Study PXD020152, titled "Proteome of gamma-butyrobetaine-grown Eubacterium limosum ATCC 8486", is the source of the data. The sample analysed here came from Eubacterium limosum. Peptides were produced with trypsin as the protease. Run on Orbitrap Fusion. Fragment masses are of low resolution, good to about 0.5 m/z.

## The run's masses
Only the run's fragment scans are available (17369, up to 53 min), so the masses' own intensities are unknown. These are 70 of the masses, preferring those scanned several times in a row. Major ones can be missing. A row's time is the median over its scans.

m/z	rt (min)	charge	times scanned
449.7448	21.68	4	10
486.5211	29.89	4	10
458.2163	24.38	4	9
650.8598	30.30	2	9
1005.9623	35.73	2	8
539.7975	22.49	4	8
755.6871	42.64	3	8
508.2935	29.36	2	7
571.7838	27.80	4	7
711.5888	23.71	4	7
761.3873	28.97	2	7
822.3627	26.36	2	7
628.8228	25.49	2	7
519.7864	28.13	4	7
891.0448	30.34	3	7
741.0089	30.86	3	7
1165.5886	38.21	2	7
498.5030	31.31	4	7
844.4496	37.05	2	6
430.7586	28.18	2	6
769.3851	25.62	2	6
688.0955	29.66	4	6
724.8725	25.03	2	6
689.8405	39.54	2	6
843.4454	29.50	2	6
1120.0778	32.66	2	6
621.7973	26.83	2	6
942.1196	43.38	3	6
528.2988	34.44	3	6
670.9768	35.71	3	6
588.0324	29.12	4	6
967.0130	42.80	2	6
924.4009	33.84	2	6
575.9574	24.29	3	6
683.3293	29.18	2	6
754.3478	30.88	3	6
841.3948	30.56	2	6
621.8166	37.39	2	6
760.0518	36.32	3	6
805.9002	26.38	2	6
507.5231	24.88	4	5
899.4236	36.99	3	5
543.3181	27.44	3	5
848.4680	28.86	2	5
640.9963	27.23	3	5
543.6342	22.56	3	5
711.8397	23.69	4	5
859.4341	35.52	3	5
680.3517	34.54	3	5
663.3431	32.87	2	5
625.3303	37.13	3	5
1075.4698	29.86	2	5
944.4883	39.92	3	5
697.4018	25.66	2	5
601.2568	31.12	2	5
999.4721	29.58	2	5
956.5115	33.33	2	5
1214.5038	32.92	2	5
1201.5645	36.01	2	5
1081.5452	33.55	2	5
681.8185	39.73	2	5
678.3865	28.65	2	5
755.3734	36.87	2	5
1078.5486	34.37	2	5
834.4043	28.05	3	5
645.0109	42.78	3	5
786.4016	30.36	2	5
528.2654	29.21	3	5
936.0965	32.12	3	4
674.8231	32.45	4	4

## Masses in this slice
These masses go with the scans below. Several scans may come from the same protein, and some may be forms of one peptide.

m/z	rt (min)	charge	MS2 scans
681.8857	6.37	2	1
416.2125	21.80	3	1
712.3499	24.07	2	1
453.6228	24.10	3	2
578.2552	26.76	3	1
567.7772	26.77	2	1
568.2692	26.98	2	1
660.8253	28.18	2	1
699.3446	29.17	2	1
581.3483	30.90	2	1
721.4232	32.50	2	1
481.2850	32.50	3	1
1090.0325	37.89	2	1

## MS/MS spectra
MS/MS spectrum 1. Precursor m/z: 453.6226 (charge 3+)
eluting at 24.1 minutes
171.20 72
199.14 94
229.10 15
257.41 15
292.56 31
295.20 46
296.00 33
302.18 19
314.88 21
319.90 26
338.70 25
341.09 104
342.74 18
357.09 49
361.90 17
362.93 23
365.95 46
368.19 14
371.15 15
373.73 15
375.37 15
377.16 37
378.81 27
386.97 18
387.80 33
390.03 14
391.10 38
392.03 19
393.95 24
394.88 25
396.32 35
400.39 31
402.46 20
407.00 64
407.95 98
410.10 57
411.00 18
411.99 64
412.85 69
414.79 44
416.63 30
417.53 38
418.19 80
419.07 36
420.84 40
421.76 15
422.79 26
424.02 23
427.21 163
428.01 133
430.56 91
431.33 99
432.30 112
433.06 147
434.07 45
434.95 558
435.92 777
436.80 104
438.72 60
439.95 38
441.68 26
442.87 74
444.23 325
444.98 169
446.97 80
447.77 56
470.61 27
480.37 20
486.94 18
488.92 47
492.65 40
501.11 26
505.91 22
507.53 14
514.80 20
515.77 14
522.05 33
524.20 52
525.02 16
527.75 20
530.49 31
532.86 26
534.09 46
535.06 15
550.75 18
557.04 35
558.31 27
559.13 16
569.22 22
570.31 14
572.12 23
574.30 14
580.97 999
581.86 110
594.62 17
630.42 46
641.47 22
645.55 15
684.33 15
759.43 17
Rank 1: VVIASHILGKPPK
Reliability: high, 98%
Source protein: Acyl-CoA dehydrogenase (B2M23_14790, A0AAC9QVY0)
Annotation: 199.14 (b_2), 341.09 (y_3), 580.97 (y_11++)

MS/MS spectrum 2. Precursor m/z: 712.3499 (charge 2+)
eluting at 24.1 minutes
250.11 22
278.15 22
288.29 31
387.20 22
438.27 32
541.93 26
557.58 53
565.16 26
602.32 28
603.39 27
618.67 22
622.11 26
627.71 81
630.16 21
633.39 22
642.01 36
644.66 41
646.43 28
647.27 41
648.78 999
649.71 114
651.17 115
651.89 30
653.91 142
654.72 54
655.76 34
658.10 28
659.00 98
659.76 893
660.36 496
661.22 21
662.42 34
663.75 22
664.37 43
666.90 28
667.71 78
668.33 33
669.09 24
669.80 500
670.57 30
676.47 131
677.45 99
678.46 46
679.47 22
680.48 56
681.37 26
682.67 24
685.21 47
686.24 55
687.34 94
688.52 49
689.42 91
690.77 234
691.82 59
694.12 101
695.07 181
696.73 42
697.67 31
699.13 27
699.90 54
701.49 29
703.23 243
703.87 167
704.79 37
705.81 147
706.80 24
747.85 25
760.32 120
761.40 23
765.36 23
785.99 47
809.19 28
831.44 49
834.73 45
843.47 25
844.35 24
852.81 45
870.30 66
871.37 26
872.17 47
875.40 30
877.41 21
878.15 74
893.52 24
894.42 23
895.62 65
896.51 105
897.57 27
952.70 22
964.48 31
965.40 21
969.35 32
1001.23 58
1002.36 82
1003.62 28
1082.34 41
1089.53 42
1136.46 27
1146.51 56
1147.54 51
Rank 1: NYGSGNAGTTNVLR
Reliability: fairly high, 90%
Source protein: Glycerol-3-phosphate acyltransferase (plsY, A0AAC9W4G9)
Annotation: 278.15 (b_2), 387.20 (y_3), 602.32 (y_5), 760.32 (y_7), 761.40 (y_7 13C), 831.44 (y_8), 1002.36 (y_10), 1089.53 (y_11), 1136.46 (b_12), 1146.51 (y_12), 1147.54 (y_12 13C)

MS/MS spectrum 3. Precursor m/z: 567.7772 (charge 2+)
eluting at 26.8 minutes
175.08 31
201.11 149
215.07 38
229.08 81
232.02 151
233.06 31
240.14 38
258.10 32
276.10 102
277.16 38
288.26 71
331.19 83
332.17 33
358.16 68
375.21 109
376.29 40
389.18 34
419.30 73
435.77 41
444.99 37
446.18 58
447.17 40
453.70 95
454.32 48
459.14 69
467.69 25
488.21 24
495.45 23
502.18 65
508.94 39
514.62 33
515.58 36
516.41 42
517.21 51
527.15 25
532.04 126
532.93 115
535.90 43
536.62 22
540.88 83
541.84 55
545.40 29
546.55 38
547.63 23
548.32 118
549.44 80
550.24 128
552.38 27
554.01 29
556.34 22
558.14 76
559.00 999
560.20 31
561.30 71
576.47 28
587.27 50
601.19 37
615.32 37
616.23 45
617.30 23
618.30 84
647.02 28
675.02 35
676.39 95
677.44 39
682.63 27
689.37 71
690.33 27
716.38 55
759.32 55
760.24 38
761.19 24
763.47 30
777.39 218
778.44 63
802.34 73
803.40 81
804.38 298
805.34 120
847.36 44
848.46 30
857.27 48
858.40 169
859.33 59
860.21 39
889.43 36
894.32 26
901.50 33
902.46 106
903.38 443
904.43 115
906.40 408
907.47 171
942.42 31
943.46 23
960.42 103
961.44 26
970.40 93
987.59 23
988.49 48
Rank 1: DIETQEMLR
Reliability: high, 99%
Source protein: Glycerol-3-phosphate dehydrogenase (B2M23_14285, A0AAC9QVA1)
Annotation: 175.08 (y_1), 201.11 (a_2), 229.08 (b_2), 288.26 (y_2), 358.16 (b_3), 419.30 (y_3), 453.70 (y_7++), 459.14 (b_4), 548.32 (y_4), 559.00 (precursor-H2O++), 587.27 (b_5), 676.39 (y_5), 677.44 (y_5 13C), 716.38 (b_6), 777.39 (y_6), 778.44 (y_6 13C), 847.36 (b_7), 848.46 (b_7 13C), 889.43 (y_7-NH3), 906.40 (y_7), 907.47 (y_7 13C), 942.42 (b_8-H2O), 960.42 (b_8), 961.44 (b_8 13C)

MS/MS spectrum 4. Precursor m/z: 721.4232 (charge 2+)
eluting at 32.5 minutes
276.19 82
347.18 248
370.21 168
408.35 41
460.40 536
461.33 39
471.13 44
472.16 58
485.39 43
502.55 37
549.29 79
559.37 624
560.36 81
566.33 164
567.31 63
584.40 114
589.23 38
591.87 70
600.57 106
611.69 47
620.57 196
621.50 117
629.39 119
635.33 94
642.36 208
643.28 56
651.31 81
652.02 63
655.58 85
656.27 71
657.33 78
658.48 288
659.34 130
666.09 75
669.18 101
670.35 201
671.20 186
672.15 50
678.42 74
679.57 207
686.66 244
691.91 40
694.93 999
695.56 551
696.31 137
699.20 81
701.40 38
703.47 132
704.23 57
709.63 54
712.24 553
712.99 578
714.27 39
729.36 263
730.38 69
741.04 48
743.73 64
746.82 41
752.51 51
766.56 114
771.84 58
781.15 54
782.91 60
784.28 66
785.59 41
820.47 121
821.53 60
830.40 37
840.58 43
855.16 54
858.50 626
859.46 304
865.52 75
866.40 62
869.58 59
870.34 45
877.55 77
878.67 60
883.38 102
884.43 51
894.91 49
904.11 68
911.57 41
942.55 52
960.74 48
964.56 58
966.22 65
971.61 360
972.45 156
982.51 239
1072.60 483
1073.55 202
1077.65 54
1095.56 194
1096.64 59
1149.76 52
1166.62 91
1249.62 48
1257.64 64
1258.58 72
Rank 1: LAGQTLEAVVIATR
Reliability: high, 99%
Source protein: Glycerol-3-phosphate dehydrogenase (B2M23_14285, A0AAC9QVA1)
Annotation: 276.19 (y_2), 347.18 (y_3), 370.21 (b_4), 460.40 (y_4), 461.33 (y_4 13C), 559.37 (y_5), 560.36 (y_5 13C), 566.33 (b_6-H2O), 584.40 (b_6), 629.39 (y_12++), 658.48 (y_6), 659.34 (y_6 13C), 696.31 (b_7-NH3), 712.24 (precursor-H2O++), 729.36 (y_7), 730.38 (y_7 13C), 858.50 (y_8), 859.46 (y_8 13C), 865.52 (b_9-H2O), 883.38 (b_9), 884.43 (b_9 13C), 964.56 (b_10-H2O), 971.61 (y_9), 972.45 (y_9 13C), 982.51 (b_10), 1072.60 (y_10), 1073.55 (y_10 13C), 1077.65 (b_11-H2O), 1095.56 (b_11), 1096.64 (b_11 13C), 1166.62 (b_12), 1249.62 (b_13-H2O), 1257.64 (y_12)

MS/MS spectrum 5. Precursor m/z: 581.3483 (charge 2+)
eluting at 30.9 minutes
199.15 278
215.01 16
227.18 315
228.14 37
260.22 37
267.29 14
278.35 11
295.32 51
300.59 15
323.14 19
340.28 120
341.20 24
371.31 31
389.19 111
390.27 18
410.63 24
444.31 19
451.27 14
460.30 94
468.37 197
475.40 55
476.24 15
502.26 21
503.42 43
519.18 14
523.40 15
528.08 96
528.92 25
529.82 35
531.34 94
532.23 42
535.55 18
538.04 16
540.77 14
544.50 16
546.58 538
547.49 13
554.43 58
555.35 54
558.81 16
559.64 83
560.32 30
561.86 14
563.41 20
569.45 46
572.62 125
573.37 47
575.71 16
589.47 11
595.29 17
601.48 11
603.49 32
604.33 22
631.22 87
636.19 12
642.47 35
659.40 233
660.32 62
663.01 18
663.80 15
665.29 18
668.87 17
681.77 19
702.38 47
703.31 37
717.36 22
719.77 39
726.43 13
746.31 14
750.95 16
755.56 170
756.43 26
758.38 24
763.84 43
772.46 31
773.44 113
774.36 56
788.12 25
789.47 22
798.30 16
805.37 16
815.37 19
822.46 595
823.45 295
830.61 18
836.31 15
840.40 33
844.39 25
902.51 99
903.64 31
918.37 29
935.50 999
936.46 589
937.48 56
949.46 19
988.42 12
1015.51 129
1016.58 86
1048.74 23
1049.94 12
Rank 1: LLIYQAAELK
Reliability: high, 99%
Source protein: Acyl-CoA dehydrogenase (B2M23_14790, A0AAC9QVY0)
Annotation: 199.15 (a_2), 227.18 (b_2), 260.22 (y_2), 340.28 (b_3), 371.31 (y_3-H2O), 389.19 (y_3), 390.27 (y_3 13C), 460.30 (y_4), 468.37 (y_8++), 475.40 (a_4), 503.42 (b_4), 531.34 (y_5), 532.23 (y_5 13C), 572.62 (precursor-H2O++), 659.40 (y_6), 660.32 (y_6 13C), 702.38 (b_6), 755.56 (b_7-H2O), 773.44 (b_7), 774.36 (b_7 13C), 822.46 (y_7), 823.45 (y_7 13C), 902.51 (b_8), 903.64 (b_8 13C), 935.50 (y_8), 936.46 (y_8 13C), 1015.51 (b_9), 1016.58 (b_9 13C), 1048.74 (y_9)

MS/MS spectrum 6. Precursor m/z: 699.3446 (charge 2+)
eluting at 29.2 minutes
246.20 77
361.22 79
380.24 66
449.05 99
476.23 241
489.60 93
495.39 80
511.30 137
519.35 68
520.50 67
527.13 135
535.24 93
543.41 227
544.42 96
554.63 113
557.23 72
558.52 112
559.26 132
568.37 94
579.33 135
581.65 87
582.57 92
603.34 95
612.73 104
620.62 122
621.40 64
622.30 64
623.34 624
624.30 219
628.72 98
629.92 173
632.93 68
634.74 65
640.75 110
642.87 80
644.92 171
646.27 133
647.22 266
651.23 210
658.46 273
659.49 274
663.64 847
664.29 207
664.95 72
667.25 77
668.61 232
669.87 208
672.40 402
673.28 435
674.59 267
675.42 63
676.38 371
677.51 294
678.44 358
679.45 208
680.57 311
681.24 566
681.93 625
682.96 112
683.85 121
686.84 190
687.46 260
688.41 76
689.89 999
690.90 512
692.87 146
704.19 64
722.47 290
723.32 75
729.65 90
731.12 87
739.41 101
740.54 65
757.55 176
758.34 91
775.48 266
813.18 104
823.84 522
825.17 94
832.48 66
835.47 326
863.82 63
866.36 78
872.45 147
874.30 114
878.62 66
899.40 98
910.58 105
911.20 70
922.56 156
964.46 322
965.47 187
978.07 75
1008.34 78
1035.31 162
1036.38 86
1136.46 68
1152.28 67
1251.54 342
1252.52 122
Rank 1: SSSTAELVFN[+0.9840]DVK
Reliability: high, 98%
Source protein: Acyl-CoA dehydrogenase (B2M23_14790, A0AAC9QVY0)
Annotation: 246.20 (y_2), 361.22 (y_3), 476.23 (y_4), 623.34 (y_5), 624.30 (y_5 13C), 658.46 (b_7-H2O), 676.38 (b_7), 689.89 (precursor-H2O++), 722.47 (y_6), 723.32 (y_6 13C), 775.48 (b_8), 835.47 (y_7), 922.56 (b_9), 964.46 (y_8), 965.47 (y_8 13C), 1136.46 (y_10), 1251.54 (b_12), 1252.52 (b_12 13C)

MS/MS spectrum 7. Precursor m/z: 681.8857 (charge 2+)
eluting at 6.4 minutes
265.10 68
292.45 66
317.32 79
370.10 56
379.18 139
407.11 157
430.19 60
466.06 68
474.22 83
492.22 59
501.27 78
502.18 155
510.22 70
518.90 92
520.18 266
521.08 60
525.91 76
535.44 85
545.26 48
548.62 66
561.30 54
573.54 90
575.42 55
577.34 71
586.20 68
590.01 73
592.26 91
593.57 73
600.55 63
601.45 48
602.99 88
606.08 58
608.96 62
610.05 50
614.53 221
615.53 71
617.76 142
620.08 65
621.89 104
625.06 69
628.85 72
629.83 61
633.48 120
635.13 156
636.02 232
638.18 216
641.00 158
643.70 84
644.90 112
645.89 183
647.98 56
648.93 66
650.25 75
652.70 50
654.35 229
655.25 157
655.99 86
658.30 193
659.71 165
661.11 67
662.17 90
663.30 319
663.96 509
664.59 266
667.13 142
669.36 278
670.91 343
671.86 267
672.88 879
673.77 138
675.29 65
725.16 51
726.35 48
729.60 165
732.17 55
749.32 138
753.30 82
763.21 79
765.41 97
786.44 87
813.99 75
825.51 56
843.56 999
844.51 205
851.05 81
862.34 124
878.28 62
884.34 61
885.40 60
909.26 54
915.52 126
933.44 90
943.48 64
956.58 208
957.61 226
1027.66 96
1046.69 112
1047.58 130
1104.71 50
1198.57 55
Rank 1: N[+0.9840]GYALGTALAIGLK
Reliability: high, 98%
Source protein: Glycerol-3-phosphate dehydrogenase (B2M23_14285, A0AAC9QVA1)
Annotation: 317.32 (y_3), 379.18 (a_4), 407.11 (b_4), 430.19 (y_4), 492.22 (a_5), 501.27 (y_5), 502.18 (b_5-H2O), 520.18 (b_5), 521.08 (b_5 13C), 577.34 (b_6), 614.53 (y_6), 615.53 (y_6 13C), 650.25 (a_7), 672.88 (precursor-H2O++), 749.32 (b_8), 786.44 (y_8), 825.51 (y_9-H2O), 843.56 (y_9), 844.51 (y_9 13C), 862.34 (b_9), 915.52 (b_10-H2O), 933.44 (b_10), 956.58 (y_10), 1027.66 (y_11), 1198.57 (b_13-H2O)

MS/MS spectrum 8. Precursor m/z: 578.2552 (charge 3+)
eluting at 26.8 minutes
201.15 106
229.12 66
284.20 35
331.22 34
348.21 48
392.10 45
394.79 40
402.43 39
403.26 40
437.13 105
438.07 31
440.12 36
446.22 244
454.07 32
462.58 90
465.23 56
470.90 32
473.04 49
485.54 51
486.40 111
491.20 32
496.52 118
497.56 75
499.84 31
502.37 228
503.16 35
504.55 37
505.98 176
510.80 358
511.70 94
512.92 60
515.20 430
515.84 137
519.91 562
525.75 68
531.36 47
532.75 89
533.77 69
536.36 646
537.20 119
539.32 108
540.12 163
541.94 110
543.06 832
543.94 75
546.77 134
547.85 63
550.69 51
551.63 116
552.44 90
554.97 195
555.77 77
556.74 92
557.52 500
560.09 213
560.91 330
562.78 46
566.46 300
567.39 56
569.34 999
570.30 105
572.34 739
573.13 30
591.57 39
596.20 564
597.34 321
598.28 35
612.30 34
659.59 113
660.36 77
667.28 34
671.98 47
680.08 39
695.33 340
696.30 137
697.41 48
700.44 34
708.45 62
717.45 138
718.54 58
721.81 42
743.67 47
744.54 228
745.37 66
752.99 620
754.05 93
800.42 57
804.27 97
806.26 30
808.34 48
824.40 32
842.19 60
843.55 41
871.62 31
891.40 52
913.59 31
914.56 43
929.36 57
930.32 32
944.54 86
Rank 1: DLADHDHSFVGFC[+57.0215]GR
Reliability: high, 99%
Source protein: Glycerol-3-phosphate dehydrogenase (B2M23_14285, A0AAC9QVA1)
Annotation: 201.15 (a_2), 229.12 (b_2), 392.10 (y_3), 437.13 (b_8-H2O++), 446.22 (b_8++), 502.37 (y_13+++), 510.80 (b_9-H2O++), 519.91 (b_9++), 539.32 (y_4), 540.12 (y_14+++), 569.34 (b_10++), 572.34 (precursor-H2O+++), 596.20 (y_5), 667.28 (b_6), 695.33 (y_6), 696.30 (y_6 13C), 717.45 (y_12++), 752.99 (y_13++), 804.27 (b_7), 891.40 (b_8), 929.36 (y_8), 930.32 (y_8 13C)

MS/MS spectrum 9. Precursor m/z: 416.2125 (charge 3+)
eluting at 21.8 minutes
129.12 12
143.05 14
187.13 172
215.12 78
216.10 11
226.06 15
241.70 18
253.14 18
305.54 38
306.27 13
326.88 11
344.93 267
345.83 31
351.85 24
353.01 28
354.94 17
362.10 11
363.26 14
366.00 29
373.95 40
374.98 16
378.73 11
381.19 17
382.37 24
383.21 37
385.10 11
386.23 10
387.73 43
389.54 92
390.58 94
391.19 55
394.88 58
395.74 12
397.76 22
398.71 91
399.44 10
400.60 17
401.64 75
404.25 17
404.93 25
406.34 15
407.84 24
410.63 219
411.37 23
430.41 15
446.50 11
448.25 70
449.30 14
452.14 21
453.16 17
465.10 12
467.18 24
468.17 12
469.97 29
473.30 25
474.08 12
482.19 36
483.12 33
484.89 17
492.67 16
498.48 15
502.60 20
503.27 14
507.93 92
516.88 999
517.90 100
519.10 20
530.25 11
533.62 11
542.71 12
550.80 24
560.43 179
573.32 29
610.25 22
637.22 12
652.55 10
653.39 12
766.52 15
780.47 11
Rank 1: TLHDGIHYYK
Reliability: high, 99%
Source protein: Glycerol-3-phosphate dehydrogenase (B2M23_14285, A0AAC9QVA1)
Annotation: 187.13 (a_2), 215.12 (b_2), 344.93 (y_8+++), 387.73 (b_7++), 390.58 (y_6++), 410.63 (precursor-H2O+++), 448.25 (y_7++), 467.18 (b_4), 473.30 (y_3), 507.93 (y_8-H2O++), 516.88 (y_8++), 550.80 (b_9++), 573.32 (y_9++), 610.25 (y_4)

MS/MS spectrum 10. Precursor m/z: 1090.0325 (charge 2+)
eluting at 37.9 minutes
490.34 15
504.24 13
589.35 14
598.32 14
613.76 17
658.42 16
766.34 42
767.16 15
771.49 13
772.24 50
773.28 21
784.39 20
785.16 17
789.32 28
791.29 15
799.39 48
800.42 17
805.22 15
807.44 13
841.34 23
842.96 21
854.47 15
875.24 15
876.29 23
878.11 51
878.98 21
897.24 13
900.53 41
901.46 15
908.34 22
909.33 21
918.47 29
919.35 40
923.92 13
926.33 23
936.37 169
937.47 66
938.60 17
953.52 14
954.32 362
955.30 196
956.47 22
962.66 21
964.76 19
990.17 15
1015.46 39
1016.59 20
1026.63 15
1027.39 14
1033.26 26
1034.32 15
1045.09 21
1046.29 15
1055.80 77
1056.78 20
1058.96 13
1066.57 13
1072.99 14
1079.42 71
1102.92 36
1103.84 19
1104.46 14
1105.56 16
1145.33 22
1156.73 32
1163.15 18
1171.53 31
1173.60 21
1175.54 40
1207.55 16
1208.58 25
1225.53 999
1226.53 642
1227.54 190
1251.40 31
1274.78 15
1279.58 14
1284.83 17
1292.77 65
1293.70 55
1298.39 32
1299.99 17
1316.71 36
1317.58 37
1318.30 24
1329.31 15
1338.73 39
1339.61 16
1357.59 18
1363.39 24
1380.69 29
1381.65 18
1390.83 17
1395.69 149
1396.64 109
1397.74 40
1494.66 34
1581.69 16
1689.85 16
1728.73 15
Rank 1: DGYDFSVGIPIDTPIVDAER
Reliability: high, 99%
Source protein: Acyl-CoA dehydrogenase (B2M23_14790, A0AAC9QVY0)
Annotation: 766.34 (b_7-H2O), 767.16 (b_7-H2O 13C), 799.39 (y_7), 800.42 (y_7 13C), 841.34 (b_8), 900.53 (y_8), 901.46 (y_8 13C), 926.33 (a_9), 936.37 (b_9-H2O), 937.47 (b_9-H2O 13C), 954.32 (b_9), 955.30 (b_9 13C), 1015.46 (y_9), 1016.59 (y_9 13C), 1208.58 (y_11-NH3), 1225.53 (y_11), 1226.53 (y_11 13C), 1338.73 (y_12), 1339.61 (y_12 13C), 1380.69 (b_13), 1381.65 (b_13 13C), 1395.69 (y_13), 1396.64 (y_13 13C)

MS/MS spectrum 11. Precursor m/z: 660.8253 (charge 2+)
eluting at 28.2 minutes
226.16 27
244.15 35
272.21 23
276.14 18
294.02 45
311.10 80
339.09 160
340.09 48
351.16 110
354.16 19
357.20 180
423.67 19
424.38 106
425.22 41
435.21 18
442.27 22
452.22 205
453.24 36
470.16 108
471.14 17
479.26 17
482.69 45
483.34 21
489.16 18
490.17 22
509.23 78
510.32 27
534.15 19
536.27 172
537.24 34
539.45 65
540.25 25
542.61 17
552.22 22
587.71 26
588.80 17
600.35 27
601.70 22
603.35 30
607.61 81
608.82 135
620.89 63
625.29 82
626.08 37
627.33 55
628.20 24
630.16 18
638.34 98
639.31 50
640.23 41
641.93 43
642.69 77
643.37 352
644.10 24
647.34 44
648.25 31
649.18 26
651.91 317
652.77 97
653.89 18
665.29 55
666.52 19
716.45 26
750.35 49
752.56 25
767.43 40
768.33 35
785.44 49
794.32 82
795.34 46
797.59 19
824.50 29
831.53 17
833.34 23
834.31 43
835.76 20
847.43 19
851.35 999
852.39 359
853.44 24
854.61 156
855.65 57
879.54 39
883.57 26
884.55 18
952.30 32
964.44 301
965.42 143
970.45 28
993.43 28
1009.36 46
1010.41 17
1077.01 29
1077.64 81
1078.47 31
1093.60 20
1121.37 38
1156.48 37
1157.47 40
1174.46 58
Rank 1: ENLLGEEGQGFK
Reliability: high, 99%
Source protein: Acyl-CoA dehydrogenase (B2M23_14790, A0AAC9QVY0)
Annotation: 244.15 (b_2), 339.09 (b_3-H2O), 351.16 (y_3), 357.20 (b_3), 442.27 (a_4), 452.22 (b_4-H2O), 470.16 (b_4), 471.14 (b_4 13C), 479.26 (y_4), 509.23 (b_5-H2O), 536.27 (y_5), 537.24 (y_5 13C), 638.34 (b_6-H2O), 647.34 (y_6-H2O), 651.91 (precursor-H2O++), 665.29 (y_6), 785.44 (b_7), 794.32 (y_7), 795.34 (y_7 13C), 833.34 (y_8-H2O), 834.31 (y_8-NH3), 851.35 (y_8), 852.39 (y_8 13C), 964.44 (y_9), 965.42 (y_9 13C), 970.45 (b_9), 1009.36 (b_10-H2O), 1077.64 (y_10), 1078.47 (y_10 13C), 1156.48 (b_11-H2O), 1157.47 (b_11-NH3), 1174.46 (b_11)

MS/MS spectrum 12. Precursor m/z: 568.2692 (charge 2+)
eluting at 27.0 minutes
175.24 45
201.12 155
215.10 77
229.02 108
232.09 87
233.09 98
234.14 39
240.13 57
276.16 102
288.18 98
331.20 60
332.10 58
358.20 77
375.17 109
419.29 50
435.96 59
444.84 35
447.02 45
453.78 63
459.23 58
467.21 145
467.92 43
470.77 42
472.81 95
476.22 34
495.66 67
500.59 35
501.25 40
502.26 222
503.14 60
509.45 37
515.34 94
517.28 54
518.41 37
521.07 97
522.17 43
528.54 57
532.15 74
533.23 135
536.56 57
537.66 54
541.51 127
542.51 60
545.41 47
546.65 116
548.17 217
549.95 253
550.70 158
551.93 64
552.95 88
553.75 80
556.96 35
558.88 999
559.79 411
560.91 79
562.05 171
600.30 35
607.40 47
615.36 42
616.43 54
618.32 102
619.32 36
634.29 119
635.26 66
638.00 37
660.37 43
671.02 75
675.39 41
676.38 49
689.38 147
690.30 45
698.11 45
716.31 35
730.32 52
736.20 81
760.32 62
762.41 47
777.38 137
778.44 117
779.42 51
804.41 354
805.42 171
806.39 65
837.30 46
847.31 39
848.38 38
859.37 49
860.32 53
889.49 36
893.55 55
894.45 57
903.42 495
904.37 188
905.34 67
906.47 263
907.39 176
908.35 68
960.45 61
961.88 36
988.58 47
Rank 1: AC[+57.0215]VDAGWVEK at M+1
Reliability: fairly high, 90%
Source protein: Electron transfer flavoprotein subunit alpha (B2M23_01170, A0A0U3GD27)
Annotation: 232.09 (b_2), 276.16 (y_2), 331.20 (b_3), 358.20 (y_3-NH3), 375.17 (y_3), 517.28 (b_5), 558.88 (precursor-H2O++), 600.30 (y_5-H2O), 618.32 (y_5), 619.32 (y_5 13C), 689.38 (y_6), 690.30 (y_6 13C), 760.32 (b_7), 804.41 (y_7), 805.42 (y_7 13C), 859.37 (b_8), 903.42 (y_8), 904.37 (y_8 13C), 960.45 (a_9)

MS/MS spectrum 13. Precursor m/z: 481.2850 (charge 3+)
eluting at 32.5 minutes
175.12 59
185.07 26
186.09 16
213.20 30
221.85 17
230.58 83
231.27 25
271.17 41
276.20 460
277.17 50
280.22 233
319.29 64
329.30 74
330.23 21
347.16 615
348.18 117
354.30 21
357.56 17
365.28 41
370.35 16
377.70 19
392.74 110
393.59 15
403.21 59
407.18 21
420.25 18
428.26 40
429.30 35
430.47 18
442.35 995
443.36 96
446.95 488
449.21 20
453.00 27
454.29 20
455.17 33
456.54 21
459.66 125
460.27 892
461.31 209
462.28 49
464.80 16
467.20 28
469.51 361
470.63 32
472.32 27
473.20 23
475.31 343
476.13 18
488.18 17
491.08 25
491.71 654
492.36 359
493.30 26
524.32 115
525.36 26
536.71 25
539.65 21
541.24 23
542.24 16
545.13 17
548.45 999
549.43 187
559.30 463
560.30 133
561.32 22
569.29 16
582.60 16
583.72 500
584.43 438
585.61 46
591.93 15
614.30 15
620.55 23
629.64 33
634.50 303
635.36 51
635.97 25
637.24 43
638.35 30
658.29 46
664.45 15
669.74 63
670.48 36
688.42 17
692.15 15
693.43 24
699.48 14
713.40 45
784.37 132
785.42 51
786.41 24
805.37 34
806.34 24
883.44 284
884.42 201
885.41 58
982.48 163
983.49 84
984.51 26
Same neutral mass as scan 4, at another charge and at about the same time. Recurring here: that scan's b_9, b_10, y_2, y_3, y_4, y_5 and y_6.
Rank 1: LAGQTLEAVVIATR
Reliability: high, 99%
Source protein: Glycerol-3-phosphate dehydrogenase (B2M23_14285, A0AAC9QVA1)
Annotation: 175.12 (y_1), 185.07 (b_2), 230.58 (y_4++), 276.20 (y_2), 280.22 (y_5++), 347.16 (y_3), 365.28 (y_7++), 392.74 (b_8++), 442.35 (b_9++), 460.27 (y_4), 461.31 (y_4 13C), 475.31 (precursor-H2O+++), 491.71 (b_10++), 548.45 (b_11++), 559.30 (y_5), 560.30 (y_5 13C), 583.72 (b_12++), 634.50 (b_13++), 658.29 (y_6), 713.40 (b_7), 784.37 (b_8), 785.42 (b_8 13C), 883.44 (b_9), 884.42 (b_9 13C), 982.48 (b_10), 983.49 (b_10 13C)

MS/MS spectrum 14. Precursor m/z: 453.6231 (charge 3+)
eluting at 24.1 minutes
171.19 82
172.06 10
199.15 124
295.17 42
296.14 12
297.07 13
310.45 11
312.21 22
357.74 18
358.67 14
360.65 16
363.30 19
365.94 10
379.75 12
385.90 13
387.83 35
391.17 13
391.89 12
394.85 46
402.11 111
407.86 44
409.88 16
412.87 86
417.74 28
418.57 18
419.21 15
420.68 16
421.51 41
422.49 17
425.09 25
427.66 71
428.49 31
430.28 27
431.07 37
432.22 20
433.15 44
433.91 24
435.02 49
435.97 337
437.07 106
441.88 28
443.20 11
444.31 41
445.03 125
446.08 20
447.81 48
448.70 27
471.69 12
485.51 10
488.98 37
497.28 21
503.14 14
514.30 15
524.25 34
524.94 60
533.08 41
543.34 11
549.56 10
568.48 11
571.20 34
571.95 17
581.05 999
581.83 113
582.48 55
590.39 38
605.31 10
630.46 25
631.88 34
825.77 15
Rank 1: VVIASHILGKPPK
Reliability: high, 99%
Source protein: Acyl-CoA dehydrogenase (B2M23_14790, A0AAC9QVY0)
Annotation: 171.19 (a_2 or y_3++), 199.15 (b_2), 312.21 (b_3), 488.98 (y_9++), 524.25 (y_10++), 581.05 (y_11++), 630.46 (y_12++)

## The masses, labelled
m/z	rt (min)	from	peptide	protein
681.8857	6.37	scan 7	N[+0.9840]GYALGTALAIGLK	Glycerol-3-phosphate dehydrogenase (A0AAC9QVA1)
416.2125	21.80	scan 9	TLHDGIHYYK	Glycerol-3-phosphate dehydrogenase (A0AAC9QVA1)
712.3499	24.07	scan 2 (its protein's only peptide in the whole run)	NYGSGNAGTTNVLR	plsY (rests on one peptide)
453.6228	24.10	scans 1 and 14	VVIASHILGKPPK	Acyl-CoA dehydrogenase (A0AAC9QVY0)
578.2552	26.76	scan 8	DLADHDHSFVGFC[+57.0215]GR	Glycerol-3-phosphate dehydrogenase (A0AAC9QVA1)
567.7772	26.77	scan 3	DIETQEMLR	Glycerol-3-phosphate dehydrogenase (A0AAC9QVA1)
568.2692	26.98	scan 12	AC[+57.0215]VDAGWVEK at M+1	Electron transfer flavoprotein subunit alpha (A0A0U3GD27)
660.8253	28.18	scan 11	ENLLGEEGQGFK	Acyl-CoA dehydrogenase (A0AAC9QVY0)
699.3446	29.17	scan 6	SSSTAELVFN[+0.9840]DVK	Acyl-CoA dehydrogenase (A0AAC9QVY0)
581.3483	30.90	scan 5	LLIYQAAELK	Acyl-CoA dehydrogenase (A0AAC9QVY0)
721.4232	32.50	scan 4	LAGQTLEAVVIATR	Glycerol-3-phosphate dehydrogenase (A0AAC9QVA1)
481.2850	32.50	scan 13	LAGQTLEAVVIATR	Glycerol-3-phosphate dehydrogenase (A0AAC9QVA1)
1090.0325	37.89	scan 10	DGYDFSVGIPIDTPIVDAER	Acyl-CoA dehydrogenase (A0AAC9QVY0)

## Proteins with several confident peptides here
- Scans 1, 5, 6, 10, 11 and 14: 5 peptides of Acyl-CoA dehydrogenase (B2M23_14790, A0AAC9QVY0). These scans cover residues 206-218, 222-233, 297-306, 371-383 and 426-445 of its 640 residues.
- Scans 3, 4, 7, 8, 9 and 13: 5 peptides of Glycerol-3-phosphate dehydrogenase (B2M23_14285, A0AAC9QVA1). These scans cover residues 54-63, 148-171, 198-211 and 286-299 of its 346 residues.